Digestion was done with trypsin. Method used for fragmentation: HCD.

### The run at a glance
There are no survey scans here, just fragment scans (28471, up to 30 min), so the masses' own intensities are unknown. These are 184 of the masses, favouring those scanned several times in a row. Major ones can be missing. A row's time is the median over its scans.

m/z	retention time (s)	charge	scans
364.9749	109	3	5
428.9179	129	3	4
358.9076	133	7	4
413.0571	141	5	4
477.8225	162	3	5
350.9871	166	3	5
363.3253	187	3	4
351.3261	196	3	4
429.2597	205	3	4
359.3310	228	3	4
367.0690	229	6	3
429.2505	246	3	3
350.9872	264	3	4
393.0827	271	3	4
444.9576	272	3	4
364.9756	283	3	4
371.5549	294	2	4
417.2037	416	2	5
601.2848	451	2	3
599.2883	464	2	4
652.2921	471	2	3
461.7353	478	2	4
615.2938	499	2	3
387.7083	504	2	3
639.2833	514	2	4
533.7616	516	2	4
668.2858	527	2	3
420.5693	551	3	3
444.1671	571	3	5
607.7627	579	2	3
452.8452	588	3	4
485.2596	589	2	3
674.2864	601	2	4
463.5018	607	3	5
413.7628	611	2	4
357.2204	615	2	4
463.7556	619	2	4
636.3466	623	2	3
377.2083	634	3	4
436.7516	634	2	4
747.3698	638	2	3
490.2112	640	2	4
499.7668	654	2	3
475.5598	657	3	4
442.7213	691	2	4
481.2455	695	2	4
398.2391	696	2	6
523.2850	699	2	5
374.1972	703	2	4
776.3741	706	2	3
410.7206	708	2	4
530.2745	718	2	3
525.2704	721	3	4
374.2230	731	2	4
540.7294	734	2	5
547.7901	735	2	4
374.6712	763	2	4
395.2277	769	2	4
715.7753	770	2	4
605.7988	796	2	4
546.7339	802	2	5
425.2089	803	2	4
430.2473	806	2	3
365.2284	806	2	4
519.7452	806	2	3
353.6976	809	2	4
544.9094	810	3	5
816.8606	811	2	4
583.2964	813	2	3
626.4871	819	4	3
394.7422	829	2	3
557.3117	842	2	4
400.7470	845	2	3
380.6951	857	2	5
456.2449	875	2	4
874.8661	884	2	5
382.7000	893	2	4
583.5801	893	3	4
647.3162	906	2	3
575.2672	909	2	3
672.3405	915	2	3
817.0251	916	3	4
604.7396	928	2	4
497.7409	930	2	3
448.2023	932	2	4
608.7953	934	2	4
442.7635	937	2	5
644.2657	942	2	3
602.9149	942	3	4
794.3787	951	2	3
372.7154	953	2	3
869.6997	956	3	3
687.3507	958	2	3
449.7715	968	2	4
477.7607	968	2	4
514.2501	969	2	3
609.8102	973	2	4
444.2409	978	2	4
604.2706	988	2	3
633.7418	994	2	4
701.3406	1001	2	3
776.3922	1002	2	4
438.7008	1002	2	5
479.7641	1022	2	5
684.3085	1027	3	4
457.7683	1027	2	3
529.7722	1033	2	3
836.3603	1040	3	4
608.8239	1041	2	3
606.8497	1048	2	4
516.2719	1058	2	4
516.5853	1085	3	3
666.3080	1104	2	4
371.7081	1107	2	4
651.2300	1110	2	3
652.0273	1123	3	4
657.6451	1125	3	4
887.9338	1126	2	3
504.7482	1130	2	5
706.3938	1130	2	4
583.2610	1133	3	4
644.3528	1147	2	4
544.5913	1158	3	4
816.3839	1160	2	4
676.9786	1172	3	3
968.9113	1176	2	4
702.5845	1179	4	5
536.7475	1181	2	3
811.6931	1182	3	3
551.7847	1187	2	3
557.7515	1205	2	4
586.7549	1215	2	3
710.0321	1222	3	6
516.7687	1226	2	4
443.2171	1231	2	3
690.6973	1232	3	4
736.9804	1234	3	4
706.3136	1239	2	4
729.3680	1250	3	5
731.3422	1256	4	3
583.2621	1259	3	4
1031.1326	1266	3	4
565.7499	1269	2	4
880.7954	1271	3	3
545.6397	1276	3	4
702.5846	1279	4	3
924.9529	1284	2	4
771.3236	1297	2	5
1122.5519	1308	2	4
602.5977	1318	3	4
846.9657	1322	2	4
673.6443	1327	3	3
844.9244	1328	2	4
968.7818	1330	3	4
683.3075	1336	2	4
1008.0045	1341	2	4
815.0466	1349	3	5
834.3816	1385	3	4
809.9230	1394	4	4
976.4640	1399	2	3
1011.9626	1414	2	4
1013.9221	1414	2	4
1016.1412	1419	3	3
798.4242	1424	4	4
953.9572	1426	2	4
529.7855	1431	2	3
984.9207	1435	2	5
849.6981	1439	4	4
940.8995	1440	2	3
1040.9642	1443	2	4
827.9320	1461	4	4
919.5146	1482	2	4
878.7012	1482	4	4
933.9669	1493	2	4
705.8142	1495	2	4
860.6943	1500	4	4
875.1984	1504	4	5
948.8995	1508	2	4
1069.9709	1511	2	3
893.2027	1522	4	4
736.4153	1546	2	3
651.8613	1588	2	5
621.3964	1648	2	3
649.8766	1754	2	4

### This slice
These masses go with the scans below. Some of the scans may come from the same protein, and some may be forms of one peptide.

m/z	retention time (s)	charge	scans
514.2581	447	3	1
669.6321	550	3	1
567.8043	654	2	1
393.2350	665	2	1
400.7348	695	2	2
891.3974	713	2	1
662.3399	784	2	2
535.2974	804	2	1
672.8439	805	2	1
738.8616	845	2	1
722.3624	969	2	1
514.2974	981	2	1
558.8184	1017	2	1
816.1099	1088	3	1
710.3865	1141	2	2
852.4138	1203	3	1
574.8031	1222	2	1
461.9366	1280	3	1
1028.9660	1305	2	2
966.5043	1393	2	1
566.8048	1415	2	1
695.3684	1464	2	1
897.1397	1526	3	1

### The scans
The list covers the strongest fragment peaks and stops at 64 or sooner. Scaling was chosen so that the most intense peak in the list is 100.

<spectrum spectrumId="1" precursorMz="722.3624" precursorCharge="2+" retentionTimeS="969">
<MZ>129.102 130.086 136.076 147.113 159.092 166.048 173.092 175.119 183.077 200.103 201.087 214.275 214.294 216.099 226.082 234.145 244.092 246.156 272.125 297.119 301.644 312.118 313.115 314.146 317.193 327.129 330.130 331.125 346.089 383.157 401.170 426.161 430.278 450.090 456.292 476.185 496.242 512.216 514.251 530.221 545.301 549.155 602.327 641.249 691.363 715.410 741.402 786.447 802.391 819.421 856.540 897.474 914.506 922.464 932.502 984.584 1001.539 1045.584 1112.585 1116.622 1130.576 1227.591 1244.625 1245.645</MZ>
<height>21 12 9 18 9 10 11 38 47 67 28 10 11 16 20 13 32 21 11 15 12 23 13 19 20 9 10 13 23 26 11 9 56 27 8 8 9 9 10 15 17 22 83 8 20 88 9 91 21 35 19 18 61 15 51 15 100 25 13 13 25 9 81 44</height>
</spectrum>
Proposed peptide: AQNESQALGDLAAR
Confidence: high
Marked peaks: y(1) at 175.12, b(2)-17 at 183.08, b(2) at 200.10, int(SQ) at 216.10, int(NE-18) at 226.08, int(NE) at 244.09, y(2) at 246.16, b(3)-17 at 297.12, int(NES-18) at 313.12, b(3) at 314.15, y(3) at 317.19, int(NES) at 331.13, b(4)-17 at 426.16, y(4) at 430.28, b(5) at 530.22, y(5) at 545.30, y(6) at 602.33, b(6)-17 at 641.25, y(7) at 715.41, y(8) at 786.45, y(9)-17 at 897.47, y(9) at 914.51, y(10) at 1001.54, y(11) at 1130.58, y(12)-17 at 1227.59, y(12) at 1244.63

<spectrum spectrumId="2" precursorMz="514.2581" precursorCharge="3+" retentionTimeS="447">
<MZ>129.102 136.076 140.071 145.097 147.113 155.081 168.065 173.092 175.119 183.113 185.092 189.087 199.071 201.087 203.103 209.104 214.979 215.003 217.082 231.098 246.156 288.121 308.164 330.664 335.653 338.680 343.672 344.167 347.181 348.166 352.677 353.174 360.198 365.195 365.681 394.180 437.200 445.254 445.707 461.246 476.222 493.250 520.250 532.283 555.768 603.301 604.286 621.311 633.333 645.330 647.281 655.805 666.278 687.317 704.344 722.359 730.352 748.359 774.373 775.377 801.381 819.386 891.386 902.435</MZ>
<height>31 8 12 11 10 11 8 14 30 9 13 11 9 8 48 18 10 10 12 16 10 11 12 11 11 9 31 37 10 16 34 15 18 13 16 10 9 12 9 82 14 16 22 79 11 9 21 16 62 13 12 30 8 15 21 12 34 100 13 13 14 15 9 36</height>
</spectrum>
Proposed peptide: QVHAGQTADTATNAR
Confidence: fairly high
Marked peaks: int(TA-28) at 145.10, int(TA-18) at 155.08, int(TA) at 173.09, y(1) at 175.12, int(DT-28) at 189.09, int(DT-18) at 199.07, int(HA) at 209.10, int(DT) at 217.08, y(2) at 246.16, int(TAD) at 288.12, y(6)-18^2+ at 308.16, b(3)-18 at 347.18, b(3)-17 at 348.17, b(7)-18^2+ at 352.68, b(7)-17^2+ at 353.17, y(3) at 360.20, b(3) at 365.20, y(7)-18^2+ at 365.68, b(9)-18^2+ at 445.71, y(4) at 461.25, b(5)-17 at 476.22, b(5) at 493.25, y(5) at 532.28, b(6)-18 at 603.30, b(6)-17 at 604.29, b(6) at 621.31, y(6) at 633.33, b(7)-18 at 704.34, b(7) at 722.36, y(7)-18 at 730.35, y(7) at 748.36, b(8)-18 at 775.38, y(8)-18 at 801.38, b(9)-17 at 891.39, y(9)-18 at 902.44

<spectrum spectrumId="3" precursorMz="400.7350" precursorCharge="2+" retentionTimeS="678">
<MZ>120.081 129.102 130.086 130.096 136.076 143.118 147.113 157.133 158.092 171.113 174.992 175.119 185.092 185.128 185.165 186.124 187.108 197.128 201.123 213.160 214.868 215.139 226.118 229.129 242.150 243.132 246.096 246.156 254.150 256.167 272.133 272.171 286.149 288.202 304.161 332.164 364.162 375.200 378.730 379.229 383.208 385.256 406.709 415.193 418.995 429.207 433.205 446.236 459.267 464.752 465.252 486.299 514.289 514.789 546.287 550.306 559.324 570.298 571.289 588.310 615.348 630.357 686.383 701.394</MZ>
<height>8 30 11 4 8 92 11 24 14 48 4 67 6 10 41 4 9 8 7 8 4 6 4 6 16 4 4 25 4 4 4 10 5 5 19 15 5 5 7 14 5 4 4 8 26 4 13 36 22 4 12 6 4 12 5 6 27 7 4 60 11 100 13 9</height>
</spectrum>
Proposed peptide: AVALAEAR
Confidence: high
Marked peaks: a(2) at 143.12, int(AL-28) at 157.13, y(1)-17 at 158.09, b(2) at 171.11, y(1) at 175.12, int(AL) at 185.13, y(2)-17 at 229.13, b(3) at 242.15, y(2) at 246.16, int(ALA) at 256.17, y(3) at 375.20, y(4)-17 at 429.21, y(4) at 446.24, y(5) at 559.32, y(6) at 630.36

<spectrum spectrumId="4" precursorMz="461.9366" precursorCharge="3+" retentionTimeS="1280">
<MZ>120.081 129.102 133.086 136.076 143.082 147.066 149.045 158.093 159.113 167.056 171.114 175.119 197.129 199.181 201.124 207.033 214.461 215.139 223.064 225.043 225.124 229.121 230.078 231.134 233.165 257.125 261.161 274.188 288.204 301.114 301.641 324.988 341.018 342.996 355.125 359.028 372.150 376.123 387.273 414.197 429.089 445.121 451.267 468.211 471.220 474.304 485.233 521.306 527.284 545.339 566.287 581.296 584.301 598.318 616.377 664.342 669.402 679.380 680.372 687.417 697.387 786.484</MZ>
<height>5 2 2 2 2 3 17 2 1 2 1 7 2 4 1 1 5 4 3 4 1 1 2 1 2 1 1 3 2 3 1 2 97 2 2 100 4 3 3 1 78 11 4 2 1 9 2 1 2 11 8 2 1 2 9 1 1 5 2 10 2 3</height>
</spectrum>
Proposed peptide: IIDNAAVAAASLVR
Confidence: high
Marked peaks: y(1)-17 at 158.09, y(1) at 175.12, a(2) at 199.18, y(2) at 274.19, y(3) at 387.27, y(4) at 474.30, b(5) at 527.28, y(5) at 545.34, b(6)-17 at 581.30, b(6) at 598.32, y(6) at 616.38, y(7)-18 at 669.40, b(7)-18 at 679.38, y(7) at 687.42, b(7) at 697.39, y(8) at 786.48

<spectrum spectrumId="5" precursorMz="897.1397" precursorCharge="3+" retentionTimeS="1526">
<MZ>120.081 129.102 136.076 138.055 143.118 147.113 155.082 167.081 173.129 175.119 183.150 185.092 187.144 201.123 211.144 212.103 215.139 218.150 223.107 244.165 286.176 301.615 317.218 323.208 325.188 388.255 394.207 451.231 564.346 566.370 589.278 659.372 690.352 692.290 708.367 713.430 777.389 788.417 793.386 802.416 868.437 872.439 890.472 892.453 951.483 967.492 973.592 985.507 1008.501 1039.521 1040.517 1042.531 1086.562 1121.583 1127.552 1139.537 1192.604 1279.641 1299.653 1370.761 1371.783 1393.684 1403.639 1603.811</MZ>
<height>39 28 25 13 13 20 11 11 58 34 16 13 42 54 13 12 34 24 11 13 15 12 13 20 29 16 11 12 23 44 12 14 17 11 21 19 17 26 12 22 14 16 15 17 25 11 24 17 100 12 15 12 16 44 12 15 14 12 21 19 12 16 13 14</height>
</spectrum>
Proposed peptide: TLAESSPSIVTPLNSAIGYEEAAAVAK
Confidence: high
Marked peaks: y(1)-18 at 129.10, Imm-Y at 136.08, y(1) at 147.11, int(SP-18) at 167.08, int(PL-28) at 183.15, int(SP) at 185.09, a(2) at 187.14, y(2)-17 at 201.12, int(PL) at 211.14, b(2) at 215.14, y(2) at 218.15, b(3) at 286.18, y(3) at 317.22, int(PLN) at 325.19, y(4) at 388.26, b(6) at 589.28, y(7) at 659.37, y(8) at 788.42, y(16)^2+ at 802.42, b(9)-18 at 868.44, y(9) at 951.48, b(10)-18 at 967.49, b(10) at 985.51, y(10) at 1008.50, y(21)-17^2+ at 1042.53, b(11) at 1086.56, y(11) at 1121.58, y(12) at 1192.60, y(13) at 1279.64, y(14) at 1393.68, y(16) at 1603.81

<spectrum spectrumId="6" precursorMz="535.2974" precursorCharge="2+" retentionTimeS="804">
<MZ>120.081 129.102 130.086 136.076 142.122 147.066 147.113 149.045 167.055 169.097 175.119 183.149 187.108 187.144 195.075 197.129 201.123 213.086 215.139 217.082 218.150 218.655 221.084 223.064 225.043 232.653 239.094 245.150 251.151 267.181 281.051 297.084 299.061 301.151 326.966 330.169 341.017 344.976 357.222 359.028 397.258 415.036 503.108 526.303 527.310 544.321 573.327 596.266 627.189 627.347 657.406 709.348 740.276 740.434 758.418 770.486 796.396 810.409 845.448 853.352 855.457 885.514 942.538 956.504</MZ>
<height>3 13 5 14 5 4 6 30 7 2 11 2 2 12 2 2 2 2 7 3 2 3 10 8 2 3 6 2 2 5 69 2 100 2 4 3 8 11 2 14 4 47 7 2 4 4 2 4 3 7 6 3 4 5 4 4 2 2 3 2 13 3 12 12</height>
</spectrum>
Proposed peptide: ITDLTEHLK
Confidence: fairly high
Marked peaks: y(1)-18 at 129.10, y(1)-17 at 130.09, y(1) at 147.11, a(2) at 187.14, b(2)-18 at 197.13, b(2) at 215.14, b(3) at 330.17, y(3) at 397.26, y(4) at 526.30, y(5) at 627.35, y(6) at 740.43, b(7) at 810.41, y(7) at 855.46, y(8) at 956.50

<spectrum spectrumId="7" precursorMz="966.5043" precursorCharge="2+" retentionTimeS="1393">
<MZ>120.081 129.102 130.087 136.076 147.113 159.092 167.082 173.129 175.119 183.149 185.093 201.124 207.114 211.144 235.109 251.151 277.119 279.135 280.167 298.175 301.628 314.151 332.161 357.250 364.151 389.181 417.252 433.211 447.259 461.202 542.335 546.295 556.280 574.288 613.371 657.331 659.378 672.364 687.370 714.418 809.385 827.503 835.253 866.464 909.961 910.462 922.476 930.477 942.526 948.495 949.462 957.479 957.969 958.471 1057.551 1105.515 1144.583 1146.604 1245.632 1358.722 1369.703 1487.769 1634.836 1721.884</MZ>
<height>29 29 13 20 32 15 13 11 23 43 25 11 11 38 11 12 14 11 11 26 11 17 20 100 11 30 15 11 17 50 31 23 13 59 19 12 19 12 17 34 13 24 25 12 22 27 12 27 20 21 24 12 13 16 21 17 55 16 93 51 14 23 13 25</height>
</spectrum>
Proposed peptide: LPSFELTSDDITAGQPLK
Confidence: high
Marked peaks: Imm-F at 120.08, y(1)-18 at 129.10, y(1)-17 at 130.09, y(1) at 147.11, int(PS-18) at 167.08, a(2) at 183.15, int(PS) at 185.09, int(SF-28) at 207.11, b(2) at 211.14, int(SF) at 235.11, int(FE) at 277.12, b(3)-18 at 280.17, b(3) at 298.18, int(PSF-18) at 314.15, int(PSF) at 332.16, y(3) at 357.25, int(SFE) at 364.15, int(PSFE) at 461.20, y(5) at 542.34, a(5) at 546.30, b(5)-18 at 556.28, b(5) at 574.29, y(6) at 613.37, a(6) at 659.38, b(6) at 687.37, y(7) at 714.42, y(8) at 827.50, y(17)^2+ at 909.96, y(17)^2+ 13C at 910.46, y(9) at 942.53, y(10) at 1057.55, b(10) at 1105.52, y(11) at 1144.58, y(12) at 1245.63, y(13) at 1358.72, y(14) at 1487.77, y(15) at 1634.84, y(16) at 1721.88

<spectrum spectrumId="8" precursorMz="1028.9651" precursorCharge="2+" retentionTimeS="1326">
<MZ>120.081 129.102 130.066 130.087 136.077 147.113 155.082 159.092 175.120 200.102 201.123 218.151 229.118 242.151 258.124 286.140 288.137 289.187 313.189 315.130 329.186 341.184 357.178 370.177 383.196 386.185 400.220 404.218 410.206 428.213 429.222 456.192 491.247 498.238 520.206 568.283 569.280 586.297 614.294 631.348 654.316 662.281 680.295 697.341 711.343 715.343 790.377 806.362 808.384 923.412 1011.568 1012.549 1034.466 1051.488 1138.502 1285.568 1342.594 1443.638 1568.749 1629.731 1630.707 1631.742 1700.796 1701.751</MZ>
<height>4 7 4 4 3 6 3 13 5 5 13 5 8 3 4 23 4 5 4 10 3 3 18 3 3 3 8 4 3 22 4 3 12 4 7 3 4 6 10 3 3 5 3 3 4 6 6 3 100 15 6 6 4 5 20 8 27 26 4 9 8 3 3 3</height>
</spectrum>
Proposed peptide: DIGAAWTGFSQDPGYSDAAK
Confidence: high
Marked peaks: Imm-F at 120.08, y(1)-18 at 129.10, y(1)-17 at 130.09, Imm-Y at 136.08, y(1) at 147.11, int(PG) at 155.08, Imm-W at 159.09, int(GAA) at 200.10, a(2) at 201.12, y(2) at 218.15, b(2) at 229.12, int(IGA) at 242.15, int(AW) at 258.12, b(3) at 286.14, int(WT) at 288.14, y(3) at 289.19, int(IGAA) at 313.19, b(4) at 357.18, int(GAAW) at 386.19, a(5) at 400.22, y(4) at 404.22, b(5)-18 at 410.21, b(5) at 428.21, y(5) at 491.25, int(PGYSD) at 520.21, a(6) at 586.30, b(6) at 614.29, y(6) at 654.32, b(7)-18 at 697.34, y(7) at 711.34, b(7) at 715.34, y(8)-18 at 790.38, y(15)-18^2+ at 806.36, y(8) at 808.38, y(9) at 923.41, y(10) at 1051.49, y(11) at 1138.50, y(12) at 1285.57, y(13) at 1342.59, y(14) at 1443.64, y(15) at 1629.73

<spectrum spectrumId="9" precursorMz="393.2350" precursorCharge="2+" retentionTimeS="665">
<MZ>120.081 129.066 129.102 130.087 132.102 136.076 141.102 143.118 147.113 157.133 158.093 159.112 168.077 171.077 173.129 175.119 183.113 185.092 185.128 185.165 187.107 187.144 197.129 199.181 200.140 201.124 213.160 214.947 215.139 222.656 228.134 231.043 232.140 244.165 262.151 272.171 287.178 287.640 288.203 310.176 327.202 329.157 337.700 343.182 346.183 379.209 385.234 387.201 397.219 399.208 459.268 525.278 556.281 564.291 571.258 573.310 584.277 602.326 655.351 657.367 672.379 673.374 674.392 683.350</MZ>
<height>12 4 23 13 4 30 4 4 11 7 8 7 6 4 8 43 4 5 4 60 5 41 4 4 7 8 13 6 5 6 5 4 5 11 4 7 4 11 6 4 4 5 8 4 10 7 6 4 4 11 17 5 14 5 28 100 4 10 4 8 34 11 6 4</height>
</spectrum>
Proposed peptide: IVNINGR
Confidence: high
Marked peaks: y(1)-17 at 158.09, y(1) at 175.12, a(2) at 185.17, int(NI-28) at 200.14, b(2) at 213.16, int(NI) at 228.13, y(2) at 232.14, b(3)-17 at 310.18, b(3) at 327.20, y(3)-17 at 329.16, y(3) at 346.18, y(4) at 459.27, y(5)-17 at 556.28, y(5) at 573.31, y(6)-17 at 655.35, y(6) at 672.38

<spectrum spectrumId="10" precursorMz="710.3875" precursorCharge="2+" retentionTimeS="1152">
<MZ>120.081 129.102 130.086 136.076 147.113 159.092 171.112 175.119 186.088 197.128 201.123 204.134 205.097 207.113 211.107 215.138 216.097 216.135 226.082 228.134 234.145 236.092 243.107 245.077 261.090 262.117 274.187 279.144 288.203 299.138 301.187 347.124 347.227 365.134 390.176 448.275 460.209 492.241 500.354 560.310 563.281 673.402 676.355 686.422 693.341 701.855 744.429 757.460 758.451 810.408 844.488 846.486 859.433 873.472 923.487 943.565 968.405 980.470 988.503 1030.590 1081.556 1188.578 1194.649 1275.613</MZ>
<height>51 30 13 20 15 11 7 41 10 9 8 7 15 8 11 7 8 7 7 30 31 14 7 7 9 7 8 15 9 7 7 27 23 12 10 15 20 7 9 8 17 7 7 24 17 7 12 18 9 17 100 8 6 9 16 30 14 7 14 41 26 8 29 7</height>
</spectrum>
Proposed peptide: FGGQSVSAGEILVR
Confidence: high
Marked peaks: Imm-F at 120.08, y(1) at 175.12, b(2) at 205.10, int(SAG) at 216.10, int(GGQ) at 243.11, b(3) at 262.12, y(2) at 274.19, b(4) at 390.18, y(4) at 500.35, y(6) at 686.42, y(7) at 757.46, y(8) at 844.49, y(9) at 943.57, y(10) at 1030.59

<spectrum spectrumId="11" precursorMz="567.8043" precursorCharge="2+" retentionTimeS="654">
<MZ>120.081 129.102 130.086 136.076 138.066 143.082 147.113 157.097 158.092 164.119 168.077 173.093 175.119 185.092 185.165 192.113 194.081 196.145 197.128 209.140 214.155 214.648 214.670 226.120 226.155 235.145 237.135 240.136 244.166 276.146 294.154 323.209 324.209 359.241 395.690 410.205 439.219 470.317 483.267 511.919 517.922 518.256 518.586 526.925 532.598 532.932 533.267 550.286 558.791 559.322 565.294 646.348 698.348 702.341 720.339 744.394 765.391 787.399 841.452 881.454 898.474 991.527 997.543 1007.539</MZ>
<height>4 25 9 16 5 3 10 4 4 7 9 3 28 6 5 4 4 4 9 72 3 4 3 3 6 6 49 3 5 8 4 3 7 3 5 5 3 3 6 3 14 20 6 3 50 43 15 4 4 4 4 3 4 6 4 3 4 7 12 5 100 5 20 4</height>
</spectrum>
Proposed peptide: HVGPNAAELAR
Confidence: high
Marked peaks: int(VG-28) at 129.10, int(AA) at 143.08, int(VG) at 157.10, y(1)-17 at 158.09, y(1) at 175.12, a(2) at 209.14, b(2) at 237.14, b(3)-18 at 276.15, b(3) at 294.15, y(3) at 359.24, y(5) at 559.32, y(7) at 744.39, y(8) at 841.45, y(9)-17 at 881.45, y(9) at 898.47, y(10) at 997.54

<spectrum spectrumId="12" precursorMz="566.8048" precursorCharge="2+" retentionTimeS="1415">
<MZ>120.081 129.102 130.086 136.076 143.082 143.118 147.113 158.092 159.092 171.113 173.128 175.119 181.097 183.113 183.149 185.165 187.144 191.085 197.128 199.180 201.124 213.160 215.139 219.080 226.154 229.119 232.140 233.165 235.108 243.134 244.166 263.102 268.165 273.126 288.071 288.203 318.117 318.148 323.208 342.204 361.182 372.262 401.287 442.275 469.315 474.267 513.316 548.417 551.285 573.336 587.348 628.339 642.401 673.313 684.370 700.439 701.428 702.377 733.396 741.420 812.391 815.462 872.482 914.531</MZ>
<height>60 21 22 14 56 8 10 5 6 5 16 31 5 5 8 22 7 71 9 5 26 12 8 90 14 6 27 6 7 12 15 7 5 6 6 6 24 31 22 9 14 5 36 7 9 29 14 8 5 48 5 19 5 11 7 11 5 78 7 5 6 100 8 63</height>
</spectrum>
Proposed peptide: SMVLEVLEGR
Confidence: high
Marked peaks: y(1)-17 at 158.09, y(1) at 175.12, int(VL-28) at 185.17, a(2) at 191.09, int(EV-28) at 201.12, int(VL) at 213.16, int(LE-28) at 215.14, b(2) at 219.08, int(EV) at 229.12, y(2) at 232.14, int(LE) at 243.13, b(3) at 318.15, int(VLE) at 342.20, y(3) at 361.18, y(4) at 474.27, y(5) at 573.34, y(6)-18 at 684.37, y(6) at 702.38, y(7) at 815.46, y(8) at 914.53

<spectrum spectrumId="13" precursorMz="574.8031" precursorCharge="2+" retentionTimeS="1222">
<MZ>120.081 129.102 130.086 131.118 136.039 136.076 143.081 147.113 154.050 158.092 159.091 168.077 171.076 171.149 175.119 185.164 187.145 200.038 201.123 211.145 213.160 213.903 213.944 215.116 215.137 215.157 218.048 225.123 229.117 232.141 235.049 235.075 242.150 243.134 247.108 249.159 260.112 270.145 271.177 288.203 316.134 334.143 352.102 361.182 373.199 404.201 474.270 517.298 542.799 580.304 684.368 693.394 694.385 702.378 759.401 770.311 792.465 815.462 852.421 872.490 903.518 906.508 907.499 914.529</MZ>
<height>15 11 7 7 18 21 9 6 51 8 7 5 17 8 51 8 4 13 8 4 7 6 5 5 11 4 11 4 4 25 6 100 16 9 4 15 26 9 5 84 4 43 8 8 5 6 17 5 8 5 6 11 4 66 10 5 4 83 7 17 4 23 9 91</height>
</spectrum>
Relative to scan 12, this peptide measures about 16.00 Da heavier. Recurring here: scan 12's y(1), y(2), y(3), y(4), y(6), y(7) and y(8). Shifted by that mass: that scan's b(2) to 235.08, b(3) to 334.14.
Proposed peptide: SM(ox)VLEVLEGR
Confidence: high
Marked peaks: y(1)-17 at 158.09, b(2)-64 at 171.08, y(1) at 175.12, int(VL-28) at 185.16, int(EV-28) at 201.12, int(VL) at 213.16, y(2)-17 at 215.12, int(LE-18) at 225.12, int(EV) at 229.12, y(2) at 232.14, b(2) at 235.08, int(LE) at 243.13, b(3)-64 at 270.15, b(3)-18 at 316.13, b(3) at 334.14, y(3) at 361.18, y(4) at 474.27, precursor-64^2+ at 542.80, y(6)-18 at 684.37, y(6) at 702.38, y(7) at 815.46, y(8) at 914.53
Likely interfering peptide: LQNVLYEIR (2+), giving b(2) at 242.15, y(2) at 288.20, y(4) at 580.30, y(5) at 693.39, y(6) at 792.47, y(7) at 906.51

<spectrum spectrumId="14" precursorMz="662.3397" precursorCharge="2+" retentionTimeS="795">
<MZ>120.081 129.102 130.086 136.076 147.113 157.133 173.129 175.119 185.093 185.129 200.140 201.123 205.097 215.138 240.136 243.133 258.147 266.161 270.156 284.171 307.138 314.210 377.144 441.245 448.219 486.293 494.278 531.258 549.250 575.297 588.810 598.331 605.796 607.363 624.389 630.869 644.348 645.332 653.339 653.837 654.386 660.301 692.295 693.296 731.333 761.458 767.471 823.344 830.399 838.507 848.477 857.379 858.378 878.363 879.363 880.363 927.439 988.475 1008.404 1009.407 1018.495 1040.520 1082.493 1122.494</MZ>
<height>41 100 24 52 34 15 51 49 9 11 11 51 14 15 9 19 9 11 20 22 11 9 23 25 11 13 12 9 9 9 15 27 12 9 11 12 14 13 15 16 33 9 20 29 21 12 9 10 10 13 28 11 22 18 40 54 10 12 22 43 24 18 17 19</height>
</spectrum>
Proposed peptide: FGGDVSHLNLHK
Confidence: fairly high
Marked peaks: Imm-F at 120.08, y(1)-18 at 129.10, y(1)-17 at 130.09, y(1) at 147.11, b(2) at 205.10, y(2)-18 at 266.16, y(2) at 284.17, b(4) at 377.14, y(4)-17 at 494.28, y(11)^2+ at 588.81, y(5)-17 at 607.36, y(5) at 624.39, precursor-18^2+ at 653.34, precursor-17^2+ at 653.84, y(7) at 848.48, b(9) at 927.44, b(10) at 1040.52

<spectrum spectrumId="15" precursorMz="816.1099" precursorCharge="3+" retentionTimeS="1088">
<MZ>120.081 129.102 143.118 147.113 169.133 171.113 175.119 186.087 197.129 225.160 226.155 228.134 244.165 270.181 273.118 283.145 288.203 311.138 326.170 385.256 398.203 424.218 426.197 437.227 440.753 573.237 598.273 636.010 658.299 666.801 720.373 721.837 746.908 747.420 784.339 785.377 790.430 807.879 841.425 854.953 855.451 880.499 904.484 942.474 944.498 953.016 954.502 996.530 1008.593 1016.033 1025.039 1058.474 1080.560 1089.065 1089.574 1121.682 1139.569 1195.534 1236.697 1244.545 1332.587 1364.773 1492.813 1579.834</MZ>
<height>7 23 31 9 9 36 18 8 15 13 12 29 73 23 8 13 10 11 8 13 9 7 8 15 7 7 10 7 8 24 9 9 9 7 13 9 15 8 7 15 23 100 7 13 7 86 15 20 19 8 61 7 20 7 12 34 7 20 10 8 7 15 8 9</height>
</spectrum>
Proposed peptide: GLVQGSPVESGAGADIKPGNNLPLR
Confidence: high
Marked peaks: a(2) at 143.12, int(PV-28) at 169.13, b(2) at 171.11, y(1) at 175.12, int(QG) at 186.09, int(PV) at 197.13, int(KP) at 226.16, int(VQ) at 228.13, b(3) at 270.18, int(QGS) at 273.12, y(2) at 288.20, int(PVE) at 326.17, y(3) at 385.26, y(8)^2+ at 440.75, y(15)^2+ at 746.91, y(16)^2+ at 790.43, y(17)^2+ at 854.95, y(17)^2+ 13C at 855.45, y(8) at 880.50, y(18)^2+ at 904.48, y(19)-17^2+ at 944.50, y(19)^2+ at 953.02, y(20)^2+ at 996.53, y(9) at 1008.59, y(21)-18^2+ at 1016.03, y(21)^2+ at 1025.04, y(22)-17^2+ at 1080.56, y(22)^2+ at 1089.07, y(22)^2+ 13C at 1089.57, y(10) at 1121.68, b(13) at 1139.57, y(11) at 1236.70, y(13) at 1364.77, y(15) at 1492.81

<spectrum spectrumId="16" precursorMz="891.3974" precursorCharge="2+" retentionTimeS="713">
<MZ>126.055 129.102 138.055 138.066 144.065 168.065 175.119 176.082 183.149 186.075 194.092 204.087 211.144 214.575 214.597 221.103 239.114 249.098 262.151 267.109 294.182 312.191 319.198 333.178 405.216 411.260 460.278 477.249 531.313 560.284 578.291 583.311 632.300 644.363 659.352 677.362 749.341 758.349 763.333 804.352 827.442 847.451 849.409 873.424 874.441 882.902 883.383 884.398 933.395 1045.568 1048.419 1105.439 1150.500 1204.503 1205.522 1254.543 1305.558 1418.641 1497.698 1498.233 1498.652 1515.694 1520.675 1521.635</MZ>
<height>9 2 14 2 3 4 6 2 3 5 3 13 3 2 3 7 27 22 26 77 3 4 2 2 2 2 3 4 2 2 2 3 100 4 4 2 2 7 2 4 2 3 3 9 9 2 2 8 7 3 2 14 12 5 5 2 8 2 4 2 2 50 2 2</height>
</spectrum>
Proposed peptide: HEPLTVGDEGDPGTDSR
Confidence: high
Marked peaks: y(1) at 175.12, int(PL-28) at 183.15, int(PL) at 211.14, a(2) at 239.11, b(2)-18 at 249.10, y(2) at 262.15, b(2) at 267.11, int(PLT-18) at 294.18, int(PLT) at 312.19, int(PLTV) at 411.26, b(4) at 477.25, b(5)-18 at 560.28, b(5) at 578.29, int(PLTVGD) at 583.31, y(6) at 632.30, b(6)-18 at 659.35, b(6) at 677.36, y(15)-18^2+ at 749.34, y(15)^2+ at 758.35, y(8) at 804.35, b(8) at 849.41, y(9) at 933.40, y(10) at 1048.42, y(11) at 1105.44, b(11) at 1150.50, y(12) at 1204.50, y(13) at 1305.56, y(14) at 1418.64, y(15)-18 at 1497.70, y(15)-17 at 1498.65, y(15) at 1515.69

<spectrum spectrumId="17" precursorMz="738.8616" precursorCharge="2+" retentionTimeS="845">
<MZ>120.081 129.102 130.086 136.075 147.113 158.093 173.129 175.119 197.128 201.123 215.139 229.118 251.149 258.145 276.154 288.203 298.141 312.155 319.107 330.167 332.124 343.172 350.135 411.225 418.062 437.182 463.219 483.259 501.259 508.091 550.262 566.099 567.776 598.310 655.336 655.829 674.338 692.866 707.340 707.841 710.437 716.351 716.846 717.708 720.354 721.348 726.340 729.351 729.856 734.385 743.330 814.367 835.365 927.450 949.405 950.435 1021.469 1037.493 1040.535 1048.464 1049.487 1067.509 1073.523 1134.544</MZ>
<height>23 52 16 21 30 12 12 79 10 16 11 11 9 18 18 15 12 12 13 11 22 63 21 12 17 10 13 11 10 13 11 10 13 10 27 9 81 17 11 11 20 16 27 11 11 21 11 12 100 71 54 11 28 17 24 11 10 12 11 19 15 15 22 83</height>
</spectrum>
Proposed peptide: EGRPSTDAILTC[+58.0055]R
Confidence: fairly high
Marked peaks: y(1)-17 at 158.09, y(1) at 175.12, int(LT-18) at 197.13, int(LT) at 215.14, y(2)-17 at 319.11, b(3) at 343.17, y(3) at 437.18, y(4) at 550.26, y(10)^2+ at 567.78, y(12)^2+ at 674.34, precursor-18^2+ at 729.86, y(6) at 734.39, b(7) at 743.33, b(8) at 814.37, b(9) at 927.45, y(9) at 1037.49, b(10) at 1040.54, y(10) at 1134.54

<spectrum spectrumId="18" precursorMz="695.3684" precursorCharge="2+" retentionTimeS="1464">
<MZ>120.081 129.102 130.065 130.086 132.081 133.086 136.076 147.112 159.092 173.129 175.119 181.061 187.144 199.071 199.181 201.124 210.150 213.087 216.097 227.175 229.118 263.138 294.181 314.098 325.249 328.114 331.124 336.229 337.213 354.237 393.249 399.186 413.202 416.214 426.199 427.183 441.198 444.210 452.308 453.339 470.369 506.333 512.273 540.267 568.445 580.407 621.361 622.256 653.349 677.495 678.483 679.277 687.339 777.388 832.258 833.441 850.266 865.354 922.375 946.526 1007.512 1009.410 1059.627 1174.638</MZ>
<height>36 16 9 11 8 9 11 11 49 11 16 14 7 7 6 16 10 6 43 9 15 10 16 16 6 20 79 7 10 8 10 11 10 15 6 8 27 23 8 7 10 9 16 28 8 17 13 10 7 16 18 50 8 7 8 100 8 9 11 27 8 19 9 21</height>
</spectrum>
Proposed peptide: SQDLLPDDLVFK
Confidence: high
Marked peaks: Imm-F at 120.08, y(1)-18 at 129.10, y(1)-17 at 130.09, y(1) at 147.11, b(2)-17 at 199.07, int(LL-28) at 199.18, int(DL-28) at 201.12, int(PD) at 213.09, b(2) at 216.10, int(LL) at 227.18, int(DL) at 229.12, y(2) at 294.18, b(3)-17 at 314.10, int(PDD) at 328.11, b(3) at 331.12, y(3) at 393.25, a(4) at 416.21, b(4)-18 at 426.20, b(4)-17 at 427.18, int(LPDD) at 441.20, b(4) at 444.21, y(4) at 506.33, b(5)-17 at 540.27, y(5) at 621.36, int(PDDLVF) at 687.34, y(7) at 833.44, y(8) at 946.53, y(10) at 1174.64

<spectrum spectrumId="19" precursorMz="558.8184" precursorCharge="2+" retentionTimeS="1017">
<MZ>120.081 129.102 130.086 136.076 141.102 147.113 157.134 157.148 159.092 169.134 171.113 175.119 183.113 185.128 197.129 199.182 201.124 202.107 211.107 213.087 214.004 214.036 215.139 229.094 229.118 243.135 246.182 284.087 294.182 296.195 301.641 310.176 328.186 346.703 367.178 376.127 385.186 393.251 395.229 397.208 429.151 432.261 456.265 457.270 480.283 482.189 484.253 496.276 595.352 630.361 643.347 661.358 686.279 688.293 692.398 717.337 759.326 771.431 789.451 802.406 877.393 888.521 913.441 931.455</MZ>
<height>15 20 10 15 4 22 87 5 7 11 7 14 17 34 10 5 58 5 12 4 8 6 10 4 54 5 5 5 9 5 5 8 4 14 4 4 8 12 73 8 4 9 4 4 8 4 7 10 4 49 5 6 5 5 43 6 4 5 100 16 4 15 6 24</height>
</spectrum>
Proposed peptide: EVVPPVVSYK
Confidence: high
Marked peaks: y(1)-18 at 129.10, y(1)-17 at 130.09, Imm-Y at 136.08, y(1) at 147.11, int(VP-28) at 169.13, int(VP) at 197.13, a(2) at 201.12, b(2)-18 at 211.11, b(2) at 229.12, int(VPP) at 294.18, int(VVP) at 296.20, y(2) at 310.18, b(3) at 328.19, y(6)^2+ at 346.70, int(VVPP) at 393.25, y(7)^2+ at 395.23, y(3) at 397.21, int(PPVVS) at 480.28, y(4) at 496.28, int(PPVVSY) at 643.35, y(6) at 692.40, y(7) at 789.45, y(8) at 888.52

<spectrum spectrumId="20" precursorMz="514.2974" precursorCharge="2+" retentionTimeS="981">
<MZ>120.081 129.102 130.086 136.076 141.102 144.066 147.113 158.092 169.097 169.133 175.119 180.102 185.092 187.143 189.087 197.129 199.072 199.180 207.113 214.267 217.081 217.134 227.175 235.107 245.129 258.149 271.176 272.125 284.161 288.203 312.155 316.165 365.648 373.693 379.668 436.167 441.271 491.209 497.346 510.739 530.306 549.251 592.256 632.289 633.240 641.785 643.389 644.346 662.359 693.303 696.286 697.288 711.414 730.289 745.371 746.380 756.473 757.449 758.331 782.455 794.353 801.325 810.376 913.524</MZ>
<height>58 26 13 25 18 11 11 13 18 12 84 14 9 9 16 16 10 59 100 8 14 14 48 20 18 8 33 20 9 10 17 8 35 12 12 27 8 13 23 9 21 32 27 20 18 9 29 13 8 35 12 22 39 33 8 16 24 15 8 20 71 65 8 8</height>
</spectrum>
Proposed peptide: DGVIIVNAAR
Confidence: high
Marked peaks: y(1)-17 at 158.09, y(1) at 175.12, b(3) at 272.13, y(5) at 530.31, y(6) at 643.39, y(7) at 756.47

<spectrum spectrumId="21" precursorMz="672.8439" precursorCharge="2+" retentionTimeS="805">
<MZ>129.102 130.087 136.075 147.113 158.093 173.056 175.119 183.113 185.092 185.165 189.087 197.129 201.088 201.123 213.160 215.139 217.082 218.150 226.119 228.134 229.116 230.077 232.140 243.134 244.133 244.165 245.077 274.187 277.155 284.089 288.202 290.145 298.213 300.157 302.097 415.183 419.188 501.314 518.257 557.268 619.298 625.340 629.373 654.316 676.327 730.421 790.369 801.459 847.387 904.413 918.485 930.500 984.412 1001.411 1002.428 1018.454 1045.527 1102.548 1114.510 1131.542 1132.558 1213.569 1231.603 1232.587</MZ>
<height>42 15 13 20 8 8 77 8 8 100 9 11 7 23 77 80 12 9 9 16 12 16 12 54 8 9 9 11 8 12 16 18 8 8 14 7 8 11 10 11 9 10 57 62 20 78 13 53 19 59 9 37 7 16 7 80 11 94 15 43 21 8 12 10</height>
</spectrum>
Proposed peptide: LEGDEATGANIVR
Confidence: high
Marked peaks: y(1)-17 at 158.09, y(1) at 175.12, a(2) at 215.14, b(2) at 243.13, y(2) at 274.19, int(EGD-18) at 284.09, b(3) at 300.16, int(EGD) at 302.10, b(4) at 415.18, y(4) at 501.31, y(6) at 629.37, y(7) at 730.42, y(8) at 801.46, y(9) at 930.50, y(10) at 1045.53, y(11) at 1102.55, y(12) at 1231.60

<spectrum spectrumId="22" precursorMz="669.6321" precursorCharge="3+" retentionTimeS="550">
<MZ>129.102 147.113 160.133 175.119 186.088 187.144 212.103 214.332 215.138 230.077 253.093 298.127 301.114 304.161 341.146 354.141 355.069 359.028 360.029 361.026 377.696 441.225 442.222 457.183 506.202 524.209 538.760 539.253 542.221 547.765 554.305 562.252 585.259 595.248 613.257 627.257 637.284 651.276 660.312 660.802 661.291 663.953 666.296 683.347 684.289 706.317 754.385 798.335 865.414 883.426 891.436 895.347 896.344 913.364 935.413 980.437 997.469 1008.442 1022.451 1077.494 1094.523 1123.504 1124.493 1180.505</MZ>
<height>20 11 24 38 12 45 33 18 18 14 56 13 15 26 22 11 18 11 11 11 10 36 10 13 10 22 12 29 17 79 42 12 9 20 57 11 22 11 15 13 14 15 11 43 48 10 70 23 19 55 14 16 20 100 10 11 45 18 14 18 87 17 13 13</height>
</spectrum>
Proposed peptide: HDTSTAANDPNEAELHER
Confidence: high
Marked peaks: y(1) at 175.12, int(AN) at 186.09, int(PN) at 212.10, int(ND) at 230.08, b(2) at 253.09, b(6)-18^2+ at 298.13, int(AND) at 301.11, y(2) at 304.16, int(PNE) at 341.15, b(3) at 354.14, y(6)^2+ at 377.70, y(3) at 441.23, b(9)^2+ at 457.18, b(5)-18 at 524.21, y(9)-18^2+ at 538.76, y(9)-17^2+ at 539.25, b(5) at 542.22, y(9)^2+ at 547.77, y(4) at 554.31, a(6) at 585.26, b(6)-18 at 595.25, b(6) at 613.26, b(12)^2+ at 627.26, precursor-17^3+ at 663.95, y(5) at 683.35, b(7) at 684.29, y(6) at 754.39, b(8) at 798.34, y(7)-18 at 865.41, y(7) at 883.43, b(9)-18 at 895.35, b(9)-17 at 896.34, b(9) at 913.36, y(17)^2+ at 935.41, y(8)-17 at 980.44, y(8) at 997.47, y(9)-17 at 1077.49, y(9) at 1094.52

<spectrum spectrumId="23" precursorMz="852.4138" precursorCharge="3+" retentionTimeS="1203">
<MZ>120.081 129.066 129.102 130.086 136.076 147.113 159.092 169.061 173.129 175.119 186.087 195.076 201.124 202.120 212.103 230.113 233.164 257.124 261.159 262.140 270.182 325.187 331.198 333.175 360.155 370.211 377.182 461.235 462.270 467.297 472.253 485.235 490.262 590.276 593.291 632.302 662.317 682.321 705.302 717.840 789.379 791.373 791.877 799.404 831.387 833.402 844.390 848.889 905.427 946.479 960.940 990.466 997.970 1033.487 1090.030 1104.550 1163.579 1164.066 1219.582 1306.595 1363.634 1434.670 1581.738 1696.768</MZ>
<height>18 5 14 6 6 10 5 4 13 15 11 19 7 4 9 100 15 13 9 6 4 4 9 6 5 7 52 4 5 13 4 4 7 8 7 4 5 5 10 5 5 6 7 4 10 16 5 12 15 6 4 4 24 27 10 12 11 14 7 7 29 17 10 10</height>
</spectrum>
Proposed peptide: TQFIAGQIDFAGSDSAIKDEQADK
Confidence: high
Marked peaks: Imm-F at 120.08, int(AG) at 129.07, y(1)-18 at 129.10, y(1)-17 at 130.09, y(1) at 147.11, int(GQ) at 186.09, a(2) at 202.12, b(2)-18 at 212.10, b(2) at 230.11, int(FI-28) at 233.16, int(AGQ) at 257.12, int(FI) at 261.16, y(2) at 262.14, y(3) at 333.18, b(3)-17 at 360.16, int(IAGQ) at 370.21, b(3) at 377.18, y(4) at 461.24, a(4) at 462.27, b(4)-18 at 472.25, b(4) at 490.26, y(5) at 590.28, y(13)^2+ at 682.32, y(6) at 705.30, y(14)^2+ at 717.84, y(15)^2+ at 791.37, y(15)^2+ 13C at 791.88, y(7) at 833.40, y(16)^2+ at 848.89, y(17)^2+ at 905.43, y(8) at 946.48, y(18)-17^2+ at 960.94, y(19)^2+ at 997.97, y(20)^2+ at 1033.49, y(21)^2+ at 1090.03, y(10) at 1104.55, y(11) at 1219.58, y(13) at 1363.63, y(14) at 1434.67, y(15) at 1581.74, y(16) at 1696.77

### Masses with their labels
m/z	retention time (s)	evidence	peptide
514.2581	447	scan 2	QVHAGQTADTATNAR
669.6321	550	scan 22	HDTSTAANDPNEAELHER
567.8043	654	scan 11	HVGPNAAELAR
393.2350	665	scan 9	IVNINGR
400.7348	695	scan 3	AVALAEAR
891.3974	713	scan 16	HEPLTVGDEGDPGTDSR
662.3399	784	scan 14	FGGDVSHLNLHK
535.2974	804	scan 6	ITDLTEHLK
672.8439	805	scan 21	LEGDEATGANIVR
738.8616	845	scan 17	EGRPSTDAILTC[+58.0055]R
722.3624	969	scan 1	AQNESQALGDLAAR
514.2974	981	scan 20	DGVIIVNAAR
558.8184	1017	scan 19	EVVPPVVSYK
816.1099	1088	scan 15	GLVQGSPVESGAGADIKPGNNLPLR
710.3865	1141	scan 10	FGGQSVSAGEILVR
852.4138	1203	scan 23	TQFIAGQIDFAGSDSAIKDEQADK
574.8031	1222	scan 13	SM(ox)VLEVLEGR
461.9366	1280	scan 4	IIDNAAVAAASLVR
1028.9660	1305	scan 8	DIGAAWTGFSQDPGYSDAAK
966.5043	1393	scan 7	LPSFELTSDDITAGQPLK
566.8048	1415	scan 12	SMVLEVLEGR
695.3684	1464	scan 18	SQDLLPDDLVFK
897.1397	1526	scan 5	TLAESSPSIVTPLNSAIGYEEAAAVAK